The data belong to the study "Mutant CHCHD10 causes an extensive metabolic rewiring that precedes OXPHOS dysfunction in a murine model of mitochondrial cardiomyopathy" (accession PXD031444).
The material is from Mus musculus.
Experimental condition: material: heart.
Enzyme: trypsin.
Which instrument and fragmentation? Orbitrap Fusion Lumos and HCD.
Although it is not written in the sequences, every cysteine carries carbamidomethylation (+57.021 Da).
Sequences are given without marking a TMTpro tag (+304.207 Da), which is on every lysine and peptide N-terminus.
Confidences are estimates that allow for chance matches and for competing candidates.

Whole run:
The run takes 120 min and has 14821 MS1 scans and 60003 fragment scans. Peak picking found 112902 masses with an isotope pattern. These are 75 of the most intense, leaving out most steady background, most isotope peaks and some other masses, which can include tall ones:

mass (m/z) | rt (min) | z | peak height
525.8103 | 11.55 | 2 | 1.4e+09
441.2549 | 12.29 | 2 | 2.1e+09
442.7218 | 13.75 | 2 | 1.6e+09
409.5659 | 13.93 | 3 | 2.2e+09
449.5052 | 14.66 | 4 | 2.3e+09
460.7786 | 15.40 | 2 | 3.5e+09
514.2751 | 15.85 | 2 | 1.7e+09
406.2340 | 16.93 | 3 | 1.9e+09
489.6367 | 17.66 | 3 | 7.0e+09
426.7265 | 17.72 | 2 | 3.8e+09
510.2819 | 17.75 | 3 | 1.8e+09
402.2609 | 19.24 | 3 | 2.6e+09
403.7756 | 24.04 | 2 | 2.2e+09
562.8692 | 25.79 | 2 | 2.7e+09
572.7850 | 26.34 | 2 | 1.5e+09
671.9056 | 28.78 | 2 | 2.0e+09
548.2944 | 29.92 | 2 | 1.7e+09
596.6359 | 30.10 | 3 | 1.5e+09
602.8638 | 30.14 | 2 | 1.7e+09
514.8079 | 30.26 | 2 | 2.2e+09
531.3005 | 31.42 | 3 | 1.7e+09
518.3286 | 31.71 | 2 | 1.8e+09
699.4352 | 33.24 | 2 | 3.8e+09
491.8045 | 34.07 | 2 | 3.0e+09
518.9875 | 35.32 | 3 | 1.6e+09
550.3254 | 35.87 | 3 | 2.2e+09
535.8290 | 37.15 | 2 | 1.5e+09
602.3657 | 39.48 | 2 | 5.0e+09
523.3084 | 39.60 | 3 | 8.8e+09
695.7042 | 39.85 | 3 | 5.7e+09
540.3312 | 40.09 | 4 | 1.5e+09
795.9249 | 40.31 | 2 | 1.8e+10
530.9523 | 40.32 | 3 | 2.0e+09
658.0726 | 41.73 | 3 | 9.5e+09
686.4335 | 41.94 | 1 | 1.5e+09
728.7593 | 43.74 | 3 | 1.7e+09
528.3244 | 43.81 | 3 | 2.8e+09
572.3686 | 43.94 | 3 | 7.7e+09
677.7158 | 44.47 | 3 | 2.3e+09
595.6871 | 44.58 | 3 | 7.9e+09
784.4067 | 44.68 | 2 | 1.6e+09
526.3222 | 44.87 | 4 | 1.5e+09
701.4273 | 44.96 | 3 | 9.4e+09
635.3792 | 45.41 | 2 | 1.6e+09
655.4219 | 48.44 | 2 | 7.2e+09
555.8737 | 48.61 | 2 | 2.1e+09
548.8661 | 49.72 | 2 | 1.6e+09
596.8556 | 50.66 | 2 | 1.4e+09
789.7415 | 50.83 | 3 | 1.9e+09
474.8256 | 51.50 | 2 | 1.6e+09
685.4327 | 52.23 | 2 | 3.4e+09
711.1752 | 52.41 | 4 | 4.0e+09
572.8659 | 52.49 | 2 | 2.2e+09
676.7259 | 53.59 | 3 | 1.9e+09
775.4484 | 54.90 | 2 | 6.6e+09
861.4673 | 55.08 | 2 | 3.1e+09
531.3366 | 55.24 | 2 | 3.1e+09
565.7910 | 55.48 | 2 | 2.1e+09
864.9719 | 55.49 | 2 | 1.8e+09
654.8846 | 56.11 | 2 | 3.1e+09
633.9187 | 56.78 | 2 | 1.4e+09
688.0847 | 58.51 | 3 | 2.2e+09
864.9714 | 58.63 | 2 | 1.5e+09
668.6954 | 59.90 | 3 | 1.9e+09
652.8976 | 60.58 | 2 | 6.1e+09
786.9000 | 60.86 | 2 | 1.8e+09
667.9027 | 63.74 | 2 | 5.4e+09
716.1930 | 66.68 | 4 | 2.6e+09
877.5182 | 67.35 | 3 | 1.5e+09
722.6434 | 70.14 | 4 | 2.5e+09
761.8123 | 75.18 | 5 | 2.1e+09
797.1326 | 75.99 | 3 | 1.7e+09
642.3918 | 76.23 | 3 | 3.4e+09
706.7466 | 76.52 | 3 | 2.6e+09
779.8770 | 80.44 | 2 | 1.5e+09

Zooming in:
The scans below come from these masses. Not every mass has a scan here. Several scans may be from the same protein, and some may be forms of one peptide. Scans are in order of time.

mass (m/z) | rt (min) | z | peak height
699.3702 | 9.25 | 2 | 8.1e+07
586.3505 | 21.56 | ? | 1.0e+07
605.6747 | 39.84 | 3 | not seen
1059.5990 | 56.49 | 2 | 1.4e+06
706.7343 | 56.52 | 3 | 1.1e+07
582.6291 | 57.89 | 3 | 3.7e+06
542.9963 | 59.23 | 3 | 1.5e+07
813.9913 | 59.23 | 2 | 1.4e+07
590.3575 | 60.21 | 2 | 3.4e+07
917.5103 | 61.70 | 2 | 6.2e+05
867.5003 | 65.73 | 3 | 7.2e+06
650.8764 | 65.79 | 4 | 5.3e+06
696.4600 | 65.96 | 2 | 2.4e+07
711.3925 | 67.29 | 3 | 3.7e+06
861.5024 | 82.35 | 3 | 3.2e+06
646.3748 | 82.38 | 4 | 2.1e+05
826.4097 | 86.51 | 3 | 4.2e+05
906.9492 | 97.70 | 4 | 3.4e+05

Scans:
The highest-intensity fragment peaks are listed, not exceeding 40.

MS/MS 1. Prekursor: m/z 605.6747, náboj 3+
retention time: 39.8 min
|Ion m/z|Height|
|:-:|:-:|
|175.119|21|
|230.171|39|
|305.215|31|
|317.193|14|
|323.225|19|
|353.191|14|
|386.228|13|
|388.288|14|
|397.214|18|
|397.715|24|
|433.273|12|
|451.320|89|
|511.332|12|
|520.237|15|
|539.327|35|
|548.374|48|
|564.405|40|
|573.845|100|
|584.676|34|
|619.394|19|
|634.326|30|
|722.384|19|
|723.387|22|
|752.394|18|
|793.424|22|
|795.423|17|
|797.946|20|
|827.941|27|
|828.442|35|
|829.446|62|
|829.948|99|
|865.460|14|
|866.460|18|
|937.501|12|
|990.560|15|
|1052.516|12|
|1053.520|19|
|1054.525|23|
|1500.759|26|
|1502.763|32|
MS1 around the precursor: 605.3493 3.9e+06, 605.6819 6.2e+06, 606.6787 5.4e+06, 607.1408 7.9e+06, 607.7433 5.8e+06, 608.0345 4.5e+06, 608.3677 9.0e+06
Peak labels: y1 +K = 451.32, y2 +P = 548.37, b1 +Q = 433.27, b4 +TSM = 752.39, b8++ = 634.33, cleaved tag = 305.22
Top hit: QTSMFPRDPK [0.90]

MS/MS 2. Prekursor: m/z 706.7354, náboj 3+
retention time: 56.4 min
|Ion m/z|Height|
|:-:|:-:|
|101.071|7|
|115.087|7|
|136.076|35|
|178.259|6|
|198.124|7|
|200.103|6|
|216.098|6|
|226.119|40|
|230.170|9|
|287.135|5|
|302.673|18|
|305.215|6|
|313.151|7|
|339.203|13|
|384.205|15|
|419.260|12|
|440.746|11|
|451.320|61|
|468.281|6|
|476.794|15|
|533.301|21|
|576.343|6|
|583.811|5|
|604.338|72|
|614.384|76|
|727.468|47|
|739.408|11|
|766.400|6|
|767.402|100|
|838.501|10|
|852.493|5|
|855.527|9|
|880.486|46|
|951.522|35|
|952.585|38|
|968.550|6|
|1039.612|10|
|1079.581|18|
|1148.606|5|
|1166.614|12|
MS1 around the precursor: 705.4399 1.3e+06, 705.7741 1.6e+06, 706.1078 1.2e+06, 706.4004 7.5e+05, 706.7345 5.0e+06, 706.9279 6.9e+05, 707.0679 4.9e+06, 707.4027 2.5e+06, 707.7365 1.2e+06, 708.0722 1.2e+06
Peak labels: y1 +K = 451.32, y2 +Y = 614.38, y3 +L = 727.47, y4 +Q = 855.53, y5 +P = 952.59, y5++ = 476.79, y6 +S = 1039.61, b1 +N = 419.26, b2 +N = 533.30, b3 +A = 604.34, b4 +Y = 767.40, b5 +L = 880.49, b6 +A = 951.52, b7 +Q = 1079.58, b8 +S = 1166.61, y4-NH3 = 838.50, y5-NH3++ = 468.28, b8-H2O = 1148.61, a3 = 576.34, a4 = 739.41, a5 = 852.49, PQ-CO internal = 198.12, AQ internal = 200.10, QS internal = 216.10, PQ internal = 226.12, AQS internal = 287.14, QSP internal = 313.15, PQL internal = 339.20, imm(Q) = 101.07, imm(Y) = 136.08, cleaved tag = 305.22
Top hit: NNAYLAQSPQLYK [0.99]

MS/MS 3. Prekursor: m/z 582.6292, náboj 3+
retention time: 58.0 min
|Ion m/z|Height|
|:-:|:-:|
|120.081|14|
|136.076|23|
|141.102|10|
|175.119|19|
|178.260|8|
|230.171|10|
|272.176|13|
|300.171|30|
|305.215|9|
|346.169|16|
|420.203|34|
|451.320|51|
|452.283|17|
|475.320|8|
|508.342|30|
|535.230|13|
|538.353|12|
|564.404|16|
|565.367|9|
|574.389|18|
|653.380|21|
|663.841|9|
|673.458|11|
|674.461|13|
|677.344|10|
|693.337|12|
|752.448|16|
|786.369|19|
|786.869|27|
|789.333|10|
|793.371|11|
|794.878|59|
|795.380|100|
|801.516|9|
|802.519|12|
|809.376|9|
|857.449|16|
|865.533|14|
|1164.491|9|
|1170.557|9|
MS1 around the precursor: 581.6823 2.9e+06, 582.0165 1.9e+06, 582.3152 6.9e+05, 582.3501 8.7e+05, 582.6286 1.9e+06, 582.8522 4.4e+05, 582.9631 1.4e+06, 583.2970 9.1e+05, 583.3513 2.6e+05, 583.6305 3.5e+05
Peak labels: y1 +R = 175.12, y3 +MN = 420.20, y4 +D = 535.23, y5++ +R = 346.17, b1 +F = 452.28, b2 +L = 565.37, b8++ = 663.84, y6-NH3 = 789.33, y9-NH3 = 1164.49, imm(F) = 120.08, cleaved tag = 305.22
Top hit: FLNNFDRDMNR [0.99]

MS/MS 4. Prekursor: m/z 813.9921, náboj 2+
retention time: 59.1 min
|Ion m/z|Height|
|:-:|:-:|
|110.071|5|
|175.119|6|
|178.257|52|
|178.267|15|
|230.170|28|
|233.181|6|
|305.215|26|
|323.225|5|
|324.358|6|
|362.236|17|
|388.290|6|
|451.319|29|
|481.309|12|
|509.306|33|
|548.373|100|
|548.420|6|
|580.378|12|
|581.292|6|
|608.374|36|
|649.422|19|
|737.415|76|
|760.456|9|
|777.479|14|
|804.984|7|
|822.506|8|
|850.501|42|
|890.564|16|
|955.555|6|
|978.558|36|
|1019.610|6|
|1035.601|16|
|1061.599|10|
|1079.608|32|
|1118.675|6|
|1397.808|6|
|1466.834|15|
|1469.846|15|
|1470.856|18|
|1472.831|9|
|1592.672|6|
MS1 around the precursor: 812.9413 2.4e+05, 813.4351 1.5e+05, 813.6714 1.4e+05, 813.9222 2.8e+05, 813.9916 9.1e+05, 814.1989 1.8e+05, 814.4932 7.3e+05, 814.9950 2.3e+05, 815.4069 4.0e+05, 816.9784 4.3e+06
Peak labels: y1 +K = 451.32, y2 +P = 548.37, y3 +T = 649.42, y4 +Q = 777.48, y5 +I = 890.56, y6 +E = 1019.61, y7 +V = 1118.68, b1 +G = 362.24, b2 +F = 509.31, b3 +V = 608.37, b4 +E = 737.42, b5 +I = 850.50, b6 +Q = 978.56, b7 +T = 1079.61, y4-NH3 = 760.46, b7-H2O = 1061.60, a2 = 481.31, a3 = 580.38, a5 = 822.51, precursor-H2O++ = 804.98, cleaved tag = 305.22
Top hit: GFVEIQTPK [0.99]

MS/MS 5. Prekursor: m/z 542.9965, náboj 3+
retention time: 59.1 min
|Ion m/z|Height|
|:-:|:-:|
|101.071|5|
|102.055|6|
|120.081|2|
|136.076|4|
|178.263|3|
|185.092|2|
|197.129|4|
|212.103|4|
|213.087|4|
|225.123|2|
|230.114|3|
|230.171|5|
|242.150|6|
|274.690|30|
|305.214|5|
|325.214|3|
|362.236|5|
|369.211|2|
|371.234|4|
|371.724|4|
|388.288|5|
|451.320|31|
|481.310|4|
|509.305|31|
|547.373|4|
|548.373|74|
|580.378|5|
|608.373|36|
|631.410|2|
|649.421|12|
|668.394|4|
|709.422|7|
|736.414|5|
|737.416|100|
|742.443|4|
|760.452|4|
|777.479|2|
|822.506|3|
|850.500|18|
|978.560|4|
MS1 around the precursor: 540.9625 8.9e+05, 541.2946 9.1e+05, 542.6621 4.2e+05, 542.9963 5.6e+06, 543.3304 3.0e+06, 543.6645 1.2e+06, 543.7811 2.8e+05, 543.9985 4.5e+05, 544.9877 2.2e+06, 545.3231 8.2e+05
Same neutral mass as scan 4, at another charge and at about the same time. Shared peaks include that scan's b3, b4, b5, b6, y1, y2, y3 and y4.
Peak labels: y1 +K = 451.32, y2 +P = 548.37, y2++ = 274.69, y3 +T = 649.42, y3++ = 325.21, y4 +Q = 777.48, b1 +G = 362.24, b2 +F = 509.31, b3 +V = 608.37, b4 +E = 737.42, b5 +I = 850.50, b6 +Q = 978.56, y3-H2O = 631.41, y4-NH3 = 760.45, a2 = 481.31, a3 = 580.38, a4 = 709.42, a5 = 822.51, QT-H2O internal = 212.10, QT internal = 230.11, IQ internal = 242.15, imm(Q) = 101.07, imm(E) = 102.06, imm(F) = 120.08, cleaved tag = 305.21
Top hit: GFVEIQTPK [0.99]

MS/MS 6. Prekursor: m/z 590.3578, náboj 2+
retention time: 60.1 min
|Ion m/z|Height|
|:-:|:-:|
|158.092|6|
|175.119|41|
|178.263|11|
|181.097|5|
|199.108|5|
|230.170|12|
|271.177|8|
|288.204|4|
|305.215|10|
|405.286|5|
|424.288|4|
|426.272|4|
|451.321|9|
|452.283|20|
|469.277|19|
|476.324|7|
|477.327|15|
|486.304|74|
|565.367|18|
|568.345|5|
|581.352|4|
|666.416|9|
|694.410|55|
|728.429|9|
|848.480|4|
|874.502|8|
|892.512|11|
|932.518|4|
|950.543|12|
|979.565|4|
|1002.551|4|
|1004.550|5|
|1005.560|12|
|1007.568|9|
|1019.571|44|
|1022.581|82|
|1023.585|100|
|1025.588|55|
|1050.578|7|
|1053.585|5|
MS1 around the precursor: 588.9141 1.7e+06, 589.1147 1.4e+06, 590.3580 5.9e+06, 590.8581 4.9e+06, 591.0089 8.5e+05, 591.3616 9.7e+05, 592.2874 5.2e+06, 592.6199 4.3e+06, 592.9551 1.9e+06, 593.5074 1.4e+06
Peak labels: y1 +R = 175.12, y2 +L = 288.20, y4 +PT = 486.30, y6 +LE = 728.43, b1 +F = 452.28, b2 +L = 565.37, b3 +E = 694.41, b5 +PT = 892.51, y1-NH3 = 158.09, y2-NH3 = 271.18, y4-NH3 = 469.28, b5-H2O = 874.50, a1 = 424.29, a3 = 666.42, precursor-H2O++ = 581.35, PT-H2O internal = 181.10, PT internal = 199.11, cleaved tag = 305.22
Top hit: FLEPTLR [0.99]

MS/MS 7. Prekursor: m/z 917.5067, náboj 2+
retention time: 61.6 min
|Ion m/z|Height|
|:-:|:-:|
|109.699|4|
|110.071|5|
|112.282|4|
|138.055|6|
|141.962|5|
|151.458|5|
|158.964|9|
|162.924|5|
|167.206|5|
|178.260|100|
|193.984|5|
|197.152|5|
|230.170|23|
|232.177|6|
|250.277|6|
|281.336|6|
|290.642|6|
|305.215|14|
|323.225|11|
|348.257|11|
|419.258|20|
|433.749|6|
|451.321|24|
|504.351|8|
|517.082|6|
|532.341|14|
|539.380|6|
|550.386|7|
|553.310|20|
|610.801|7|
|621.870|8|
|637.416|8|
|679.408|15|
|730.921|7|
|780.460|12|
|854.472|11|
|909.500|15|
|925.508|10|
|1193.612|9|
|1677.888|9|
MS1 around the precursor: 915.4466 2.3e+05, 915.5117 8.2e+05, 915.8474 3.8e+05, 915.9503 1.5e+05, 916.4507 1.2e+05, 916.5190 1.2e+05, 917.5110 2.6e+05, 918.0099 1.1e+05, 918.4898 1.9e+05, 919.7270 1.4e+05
Peak labels: y1 +K = 451.32, y2 +V = 550.39, y3 +S = 637.42, y5 +GC = 854.47, y6 +A = 925.51, b1 +N = 419.26, b2 +L = 532.34, b3 +F = 679.41, b4 +T = 780.46, b5 +E = 909.50, a2 = 504.35, cleaved tag = 305.22
Top hit: NLFTEAGCSVK [0.99]

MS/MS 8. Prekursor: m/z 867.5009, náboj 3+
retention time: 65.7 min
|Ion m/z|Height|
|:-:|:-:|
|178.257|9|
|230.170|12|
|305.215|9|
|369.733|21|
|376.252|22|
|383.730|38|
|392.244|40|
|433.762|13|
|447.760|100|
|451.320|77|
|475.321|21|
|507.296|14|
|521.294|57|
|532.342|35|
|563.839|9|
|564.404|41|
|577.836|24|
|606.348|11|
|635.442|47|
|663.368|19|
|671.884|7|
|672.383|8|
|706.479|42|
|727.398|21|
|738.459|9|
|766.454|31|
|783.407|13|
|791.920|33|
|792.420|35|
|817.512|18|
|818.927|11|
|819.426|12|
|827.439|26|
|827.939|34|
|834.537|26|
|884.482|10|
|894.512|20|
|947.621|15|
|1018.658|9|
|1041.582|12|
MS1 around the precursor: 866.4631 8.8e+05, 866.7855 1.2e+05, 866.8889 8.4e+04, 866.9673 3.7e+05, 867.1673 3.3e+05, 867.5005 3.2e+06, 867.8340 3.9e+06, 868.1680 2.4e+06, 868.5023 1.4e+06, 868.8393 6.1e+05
Peak labels: y1 +K = 451.32, y2 +I = 564.40, y3 +A = 635.44, y4 +A = 706.48, y5 +Q = 834.54, y6 +I = 947.62, y7 +A = 1018.66, b1 +A = 376.25, b2 +V = 475.32, b3 +G = 532.34, b5 +PH = 766.45, b5++ = 383.73, b6 +Q = 894.51, b6++ = 447.76, b7 +F = 1041.58, b7++ = 521.29, b8++ +L = 577.84, b9++ +G = 606.35, b10++ +N = 663.37, b11++ +Q = 727.40, b12++ +E = 791.92, b13++ +A = 827.44, y5-NH3 = 817.51, b12-NH3++ = 783.41, b13-NH3++ = 818.93, a5 = 738.46, cleaved tag = 305.22, b12++ iso1 = 792.42, b13-NH3++ iso1 = 819.43, b13++ iso1 = 827.94
Top hit: AVGPHQFLGNQEAIQAAIK [0.99]

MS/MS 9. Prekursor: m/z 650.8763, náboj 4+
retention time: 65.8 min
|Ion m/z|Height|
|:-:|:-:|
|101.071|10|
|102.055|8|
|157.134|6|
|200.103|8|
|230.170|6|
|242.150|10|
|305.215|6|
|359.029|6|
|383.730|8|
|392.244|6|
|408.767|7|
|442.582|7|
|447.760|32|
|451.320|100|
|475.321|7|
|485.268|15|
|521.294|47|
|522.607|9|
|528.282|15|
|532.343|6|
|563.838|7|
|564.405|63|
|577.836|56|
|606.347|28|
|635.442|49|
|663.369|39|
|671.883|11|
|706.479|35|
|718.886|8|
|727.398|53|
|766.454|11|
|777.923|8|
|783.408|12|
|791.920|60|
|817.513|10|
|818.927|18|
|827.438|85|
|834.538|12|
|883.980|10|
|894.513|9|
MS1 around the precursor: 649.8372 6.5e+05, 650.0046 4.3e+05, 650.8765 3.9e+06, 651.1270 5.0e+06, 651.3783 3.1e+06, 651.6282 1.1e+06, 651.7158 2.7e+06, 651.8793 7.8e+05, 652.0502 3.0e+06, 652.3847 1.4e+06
The same neutral mass as scan 8, in a different charge state and at about the same time. Shared peaks include scan 8's b11++, b12++, b13++, y1, y2, y3, y4 and y5.
Peak labels: y1 +K = 451.32, y2 +I = 564.41, y3 +A = 635.44, y4 +A = 706.48, y5 +Q = 834.54, b2 +AV = 475.32, b3 +G = 532.34, b5 +PH = 766.45, b5++ = 383.73, b6 +Q = 894.51, b6++ = 447.76, b7++ +F = 521.29, b8++ +L = 577.84, b9++ +G = 606.35, b10++ +N = 663.37, b11++ +Q = 727.40, b12++ +E = 791.92, b13++ +A = 827.44, b14++ +I = 883.98, y5-NH3 = 817.51, b11-NH3++ = 718.89, b12-NH3++ = 783.41, b13-NH3++ = 818.93, QA internal = 200.10, IQ internal = 242.15, imm(Q) = 101.07, imm(E) = 102.06, cleaved tag = 305.22
Top hit: AVGPHQFLGNQEAIQAAIK [0.99]

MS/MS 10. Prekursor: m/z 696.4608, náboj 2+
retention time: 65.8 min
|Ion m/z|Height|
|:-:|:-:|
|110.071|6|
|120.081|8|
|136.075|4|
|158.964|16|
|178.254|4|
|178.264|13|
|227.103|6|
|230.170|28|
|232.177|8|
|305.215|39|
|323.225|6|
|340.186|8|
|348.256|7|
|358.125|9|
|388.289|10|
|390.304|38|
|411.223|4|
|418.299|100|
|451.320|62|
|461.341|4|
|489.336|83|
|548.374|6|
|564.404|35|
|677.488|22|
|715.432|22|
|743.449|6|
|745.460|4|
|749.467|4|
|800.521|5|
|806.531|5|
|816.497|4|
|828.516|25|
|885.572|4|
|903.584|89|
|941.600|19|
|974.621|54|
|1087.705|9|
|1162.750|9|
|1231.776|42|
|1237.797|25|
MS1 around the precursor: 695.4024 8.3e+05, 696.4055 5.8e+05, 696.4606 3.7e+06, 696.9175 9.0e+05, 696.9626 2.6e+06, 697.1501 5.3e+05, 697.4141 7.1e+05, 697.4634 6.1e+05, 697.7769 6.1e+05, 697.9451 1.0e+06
Peak labels: y1 +K = 451.32, y2 +L = 564.40, y3 +I = 677.49, y4 +E = 806.53, y5 +P = 903.58, y6 +A = 974.62, b1 +I = 418.30, b2 +A = 489.34, b4 +PE = 715.43, b5 +I = 828.52, b6 +L = 941.60, y5-H2O = 885.57, a1 = 390.30, a2 = 461.34, a5 = 800.52, PE internal = 227.10, PEI internal = 340.19, APEI internal = 411.22, cleaved tag = 305.22
Top hit: IAPEILK [0.70]; LAPEILK [0.30]
These differ only by I and L, which have the same mass.

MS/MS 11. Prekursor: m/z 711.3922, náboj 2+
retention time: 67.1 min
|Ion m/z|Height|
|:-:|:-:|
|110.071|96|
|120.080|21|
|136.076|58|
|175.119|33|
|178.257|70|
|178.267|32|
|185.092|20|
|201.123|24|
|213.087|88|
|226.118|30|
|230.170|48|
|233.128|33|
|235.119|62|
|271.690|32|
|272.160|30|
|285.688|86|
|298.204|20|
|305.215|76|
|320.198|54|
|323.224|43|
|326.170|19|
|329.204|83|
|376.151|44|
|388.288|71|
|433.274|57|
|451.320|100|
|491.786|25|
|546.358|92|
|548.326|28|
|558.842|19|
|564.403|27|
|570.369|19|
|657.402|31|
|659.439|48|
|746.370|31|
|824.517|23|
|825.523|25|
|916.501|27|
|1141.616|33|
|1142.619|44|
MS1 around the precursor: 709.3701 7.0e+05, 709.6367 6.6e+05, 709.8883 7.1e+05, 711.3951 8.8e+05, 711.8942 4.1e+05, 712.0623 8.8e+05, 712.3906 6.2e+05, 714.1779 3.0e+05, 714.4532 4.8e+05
Peak labels: -
Top hit: no peptide assigned

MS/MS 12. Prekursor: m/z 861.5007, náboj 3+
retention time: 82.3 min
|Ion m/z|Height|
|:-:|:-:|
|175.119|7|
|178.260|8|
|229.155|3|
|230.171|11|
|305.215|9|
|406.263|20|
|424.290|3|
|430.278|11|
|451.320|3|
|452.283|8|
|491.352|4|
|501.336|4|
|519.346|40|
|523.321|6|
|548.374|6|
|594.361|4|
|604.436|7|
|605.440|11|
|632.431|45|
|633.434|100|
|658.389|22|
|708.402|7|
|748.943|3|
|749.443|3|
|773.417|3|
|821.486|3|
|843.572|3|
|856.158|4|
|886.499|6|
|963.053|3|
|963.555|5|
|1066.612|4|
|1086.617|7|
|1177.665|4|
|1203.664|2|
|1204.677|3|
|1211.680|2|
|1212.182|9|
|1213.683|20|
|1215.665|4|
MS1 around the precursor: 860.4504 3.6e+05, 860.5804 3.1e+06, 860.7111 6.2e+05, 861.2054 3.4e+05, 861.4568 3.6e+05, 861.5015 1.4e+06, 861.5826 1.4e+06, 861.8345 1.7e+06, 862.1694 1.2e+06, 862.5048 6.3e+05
Peak labels: y1 +R = 175.12, y4 +GVV = 430.28, y6 +VE = 658.39, y7 +D = 773.42, y8 +I = 886.50, y10 +SI = 1086.62, y11 +E = 1215.67, b1 +F = 452.28, b2 +A = 523.32, b3 +A = 594.36, b4 +N = 708.40, b5 +I = 821.49, b8++ +NKE = 748.94, b12++ = 963.05, a1 = 424.29, cleaved tag = 305.22, b8++ iso1 = 749.44, b12++ iso1 = 963.56
Top hit: FAANINKESIIDVEGVVR [0.99]

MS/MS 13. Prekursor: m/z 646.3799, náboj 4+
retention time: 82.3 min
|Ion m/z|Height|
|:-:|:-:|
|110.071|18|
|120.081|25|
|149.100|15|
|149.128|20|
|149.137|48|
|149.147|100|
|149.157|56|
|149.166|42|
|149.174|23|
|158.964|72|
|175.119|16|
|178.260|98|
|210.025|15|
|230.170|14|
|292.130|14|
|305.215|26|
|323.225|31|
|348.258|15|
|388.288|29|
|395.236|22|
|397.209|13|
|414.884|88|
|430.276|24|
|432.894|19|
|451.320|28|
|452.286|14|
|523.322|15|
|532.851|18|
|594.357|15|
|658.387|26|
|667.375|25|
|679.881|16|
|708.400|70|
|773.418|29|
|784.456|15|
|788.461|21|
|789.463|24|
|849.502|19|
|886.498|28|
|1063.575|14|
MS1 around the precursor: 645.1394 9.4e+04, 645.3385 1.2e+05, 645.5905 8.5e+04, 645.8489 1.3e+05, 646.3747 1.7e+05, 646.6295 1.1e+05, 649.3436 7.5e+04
Same neutral mass as scan 12, at another charge and at about the same time. Shared peaks include scan 12's b2, b3, b4, y1, y4, y6, y7 and y8.
Peak labels: y1 +R = 175.12, y4 +GVV = 430.28, y6 +VE = 658.39, y7 +D = 773.42, y8 +I = 886.50, b1 +F = 452.29, b2 +A = 523.32, b3 +A = 594.36, b4 +N = 708.40, imm(F) = 120.08, cleaved tag = 305.22
Top hit: FAANINKESIIDVEGVVR [0.99]

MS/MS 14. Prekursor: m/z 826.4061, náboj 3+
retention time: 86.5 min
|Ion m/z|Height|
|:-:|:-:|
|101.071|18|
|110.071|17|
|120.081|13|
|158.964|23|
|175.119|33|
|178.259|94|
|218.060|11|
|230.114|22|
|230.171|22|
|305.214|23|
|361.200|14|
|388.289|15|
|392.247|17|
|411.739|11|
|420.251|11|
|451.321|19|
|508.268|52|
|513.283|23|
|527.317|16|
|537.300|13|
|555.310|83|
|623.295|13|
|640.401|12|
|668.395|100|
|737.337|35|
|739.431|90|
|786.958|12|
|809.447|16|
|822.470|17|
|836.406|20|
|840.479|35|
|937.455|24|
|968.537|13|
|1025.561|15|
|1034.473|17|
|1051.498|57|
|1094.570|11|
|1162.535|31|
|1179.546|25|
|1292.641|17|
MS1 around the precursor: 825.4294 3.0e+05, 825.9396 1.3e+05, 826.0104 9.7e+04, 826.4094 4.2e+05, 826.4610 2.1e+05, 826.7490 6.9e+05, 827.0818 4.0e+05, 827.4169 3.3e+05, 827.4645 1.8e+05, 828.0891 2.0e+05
Peak labels: y1 +R = 175.12, y2 +W = 361.20, y3 +F = 508.27, y4 +D = 623.30, y5 +N = 737.34, y6 +V = 836.41, y7 +T = 937.46, y8 +N = 1051.50, y9 +Q = 1179.55, y10 +L = 1292.64, b1 +S = 392.25, b2 +Y = 555.31, b3 +I = 668.40, b4 +A = 739.43, b5 +T = 840.48, b6 +Q = 968.54, b7 +G = 1025.56, y8-NH3 = 1034.47, y9-NH3 = 1162.54, b2-H2O = 537.30, b5-H2O = 822.47, a2 = 527.32, a3 = 640.40, GC internal = 218.06, TQ internal = 230.11, imm(Q) = 101.07, imm(F) = 120.08, cleaved tag = 305.21
Top hit: SYIATQGCLQNTVNDFWR [0.90]

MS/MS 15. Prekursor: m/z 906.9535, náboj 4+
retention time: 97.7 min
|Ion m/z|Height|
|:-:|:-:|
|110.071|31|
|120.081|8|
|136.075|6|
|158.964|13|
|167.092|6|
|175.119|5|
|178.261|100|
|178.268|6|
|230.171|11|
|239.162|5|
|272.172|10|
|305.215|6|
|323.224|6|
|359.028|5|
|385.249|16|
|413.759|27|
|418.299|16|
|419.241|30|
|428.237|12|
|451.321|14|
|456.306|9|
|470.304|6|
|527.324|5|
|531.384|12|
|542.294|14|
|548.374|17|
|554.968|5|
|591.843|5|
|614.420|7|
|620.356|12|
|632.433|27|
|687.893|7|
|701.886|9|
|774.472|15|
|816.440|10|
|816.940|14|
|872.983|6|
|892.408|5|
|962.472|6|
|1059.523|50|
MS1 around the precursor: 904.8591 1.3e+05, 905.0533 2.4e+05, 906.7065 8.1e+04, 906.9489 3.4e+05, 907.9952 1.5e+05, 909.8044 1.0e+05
Peak labels: y1 +R = 175.12, y2 +P = 272.17, y3 +F = 419.24, y7 = 962.47, y8 +P = 1059.52, b1 +L = 418.30, b2 +I = 531.38, b3 +T = 632.43, b4++ +H = 385.25, b5++ +G = 413.76, b6++ +L = 470.30, b8++ +GG = 527.32, b9++ +E = 591.84, b10++ +G = 620.36, b11++ +Y = 701.89, b3-H2O = 614.42, imm(H) = 110.07, imm(F) = 120.08, imm(Y) = 136.08, cleaved tag = 305.22
Top hit: LITHGLGGEGYLNFM[Oxidation]GNEFGHPEWLDFPR picked at isotope +1 [0.80]; LITHGLGGEGYLNFMGNEFGH[Oxidation]PEWLDFPR picked at isotope +1 [0.15]
The peaks do not settle the modification site.

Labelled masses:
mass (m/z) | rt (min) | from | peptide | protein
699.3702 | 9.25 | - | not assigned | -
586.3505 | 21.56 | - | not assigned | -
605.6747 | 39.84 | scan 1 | QTSMFPRDPK | Dars1
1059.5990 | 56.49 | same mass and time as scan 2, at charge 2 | NNAYLAQSPQLYK | Dars1
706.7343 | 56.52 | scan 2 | NNAYLAQSPQLYK | Dars1
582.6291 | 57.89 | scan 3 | FLNNFDRDMNR | Gbe1
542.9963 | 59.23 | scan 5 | GFVEIQTPK | Dars1
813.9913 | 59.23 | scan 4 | GFVEIQTPK | Dars1
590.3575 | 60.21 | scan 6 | FLEPTLR | Dars1
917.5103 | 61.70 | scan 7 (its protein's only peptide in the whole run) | NLFTEAGCSVK | Ptbp3 (rests on one peptide)
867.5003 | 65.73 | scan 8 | AVGPHQFLGNQEAIQAAIK | Bpgm
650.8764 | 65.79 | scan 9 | AVGPHQFLGNQEAIQAAIK | Bpgm
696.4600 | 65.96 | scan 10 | IAPEILK (I or L uncertain) | Bpgm (or a close relative)
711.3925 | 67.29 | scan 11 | not assigned | -
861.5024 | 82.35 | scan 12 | FAANINKESIIDVEGVVR | Dars1
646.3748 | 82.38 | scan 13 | FAANINKESIIDVEGVVR | Dars1
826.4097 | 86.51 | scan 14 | SYIATQGCLQNTVNDFWR | Ptpn11
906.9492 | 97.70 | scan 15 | LITHGLGGEGYLNFM[Oxidation]GNEFGHPEWLDFPR picked at isotope +1 (site uncertain) | Gbe1

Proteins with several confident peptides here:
- Scans 1, 2, 4, 5, 6, 12 and 13: 5 peptides of Aspartate--tRNA ligase, cytoplasmic (Dars1, Q922B2). These scans cover residues 104-121, 214-222, 242-254, 339-345 and 488-497 of its 501 residues.
- Scans 3 and 15: 2 peptides of 1,4-alpha-glucan-branching enzyme (Gbe1, Q9D6Y9). These scans cover residues 525-553 and 579-589 of its 702 residues.
- Scans 8, 9 and 10: 2 peptides of Bisphosphoglycerate mutase (Bpgm, P15327). These scans cover residues 173-179 and 228-246 of its 259 residues. 1 of the peptides could also come from a close relative.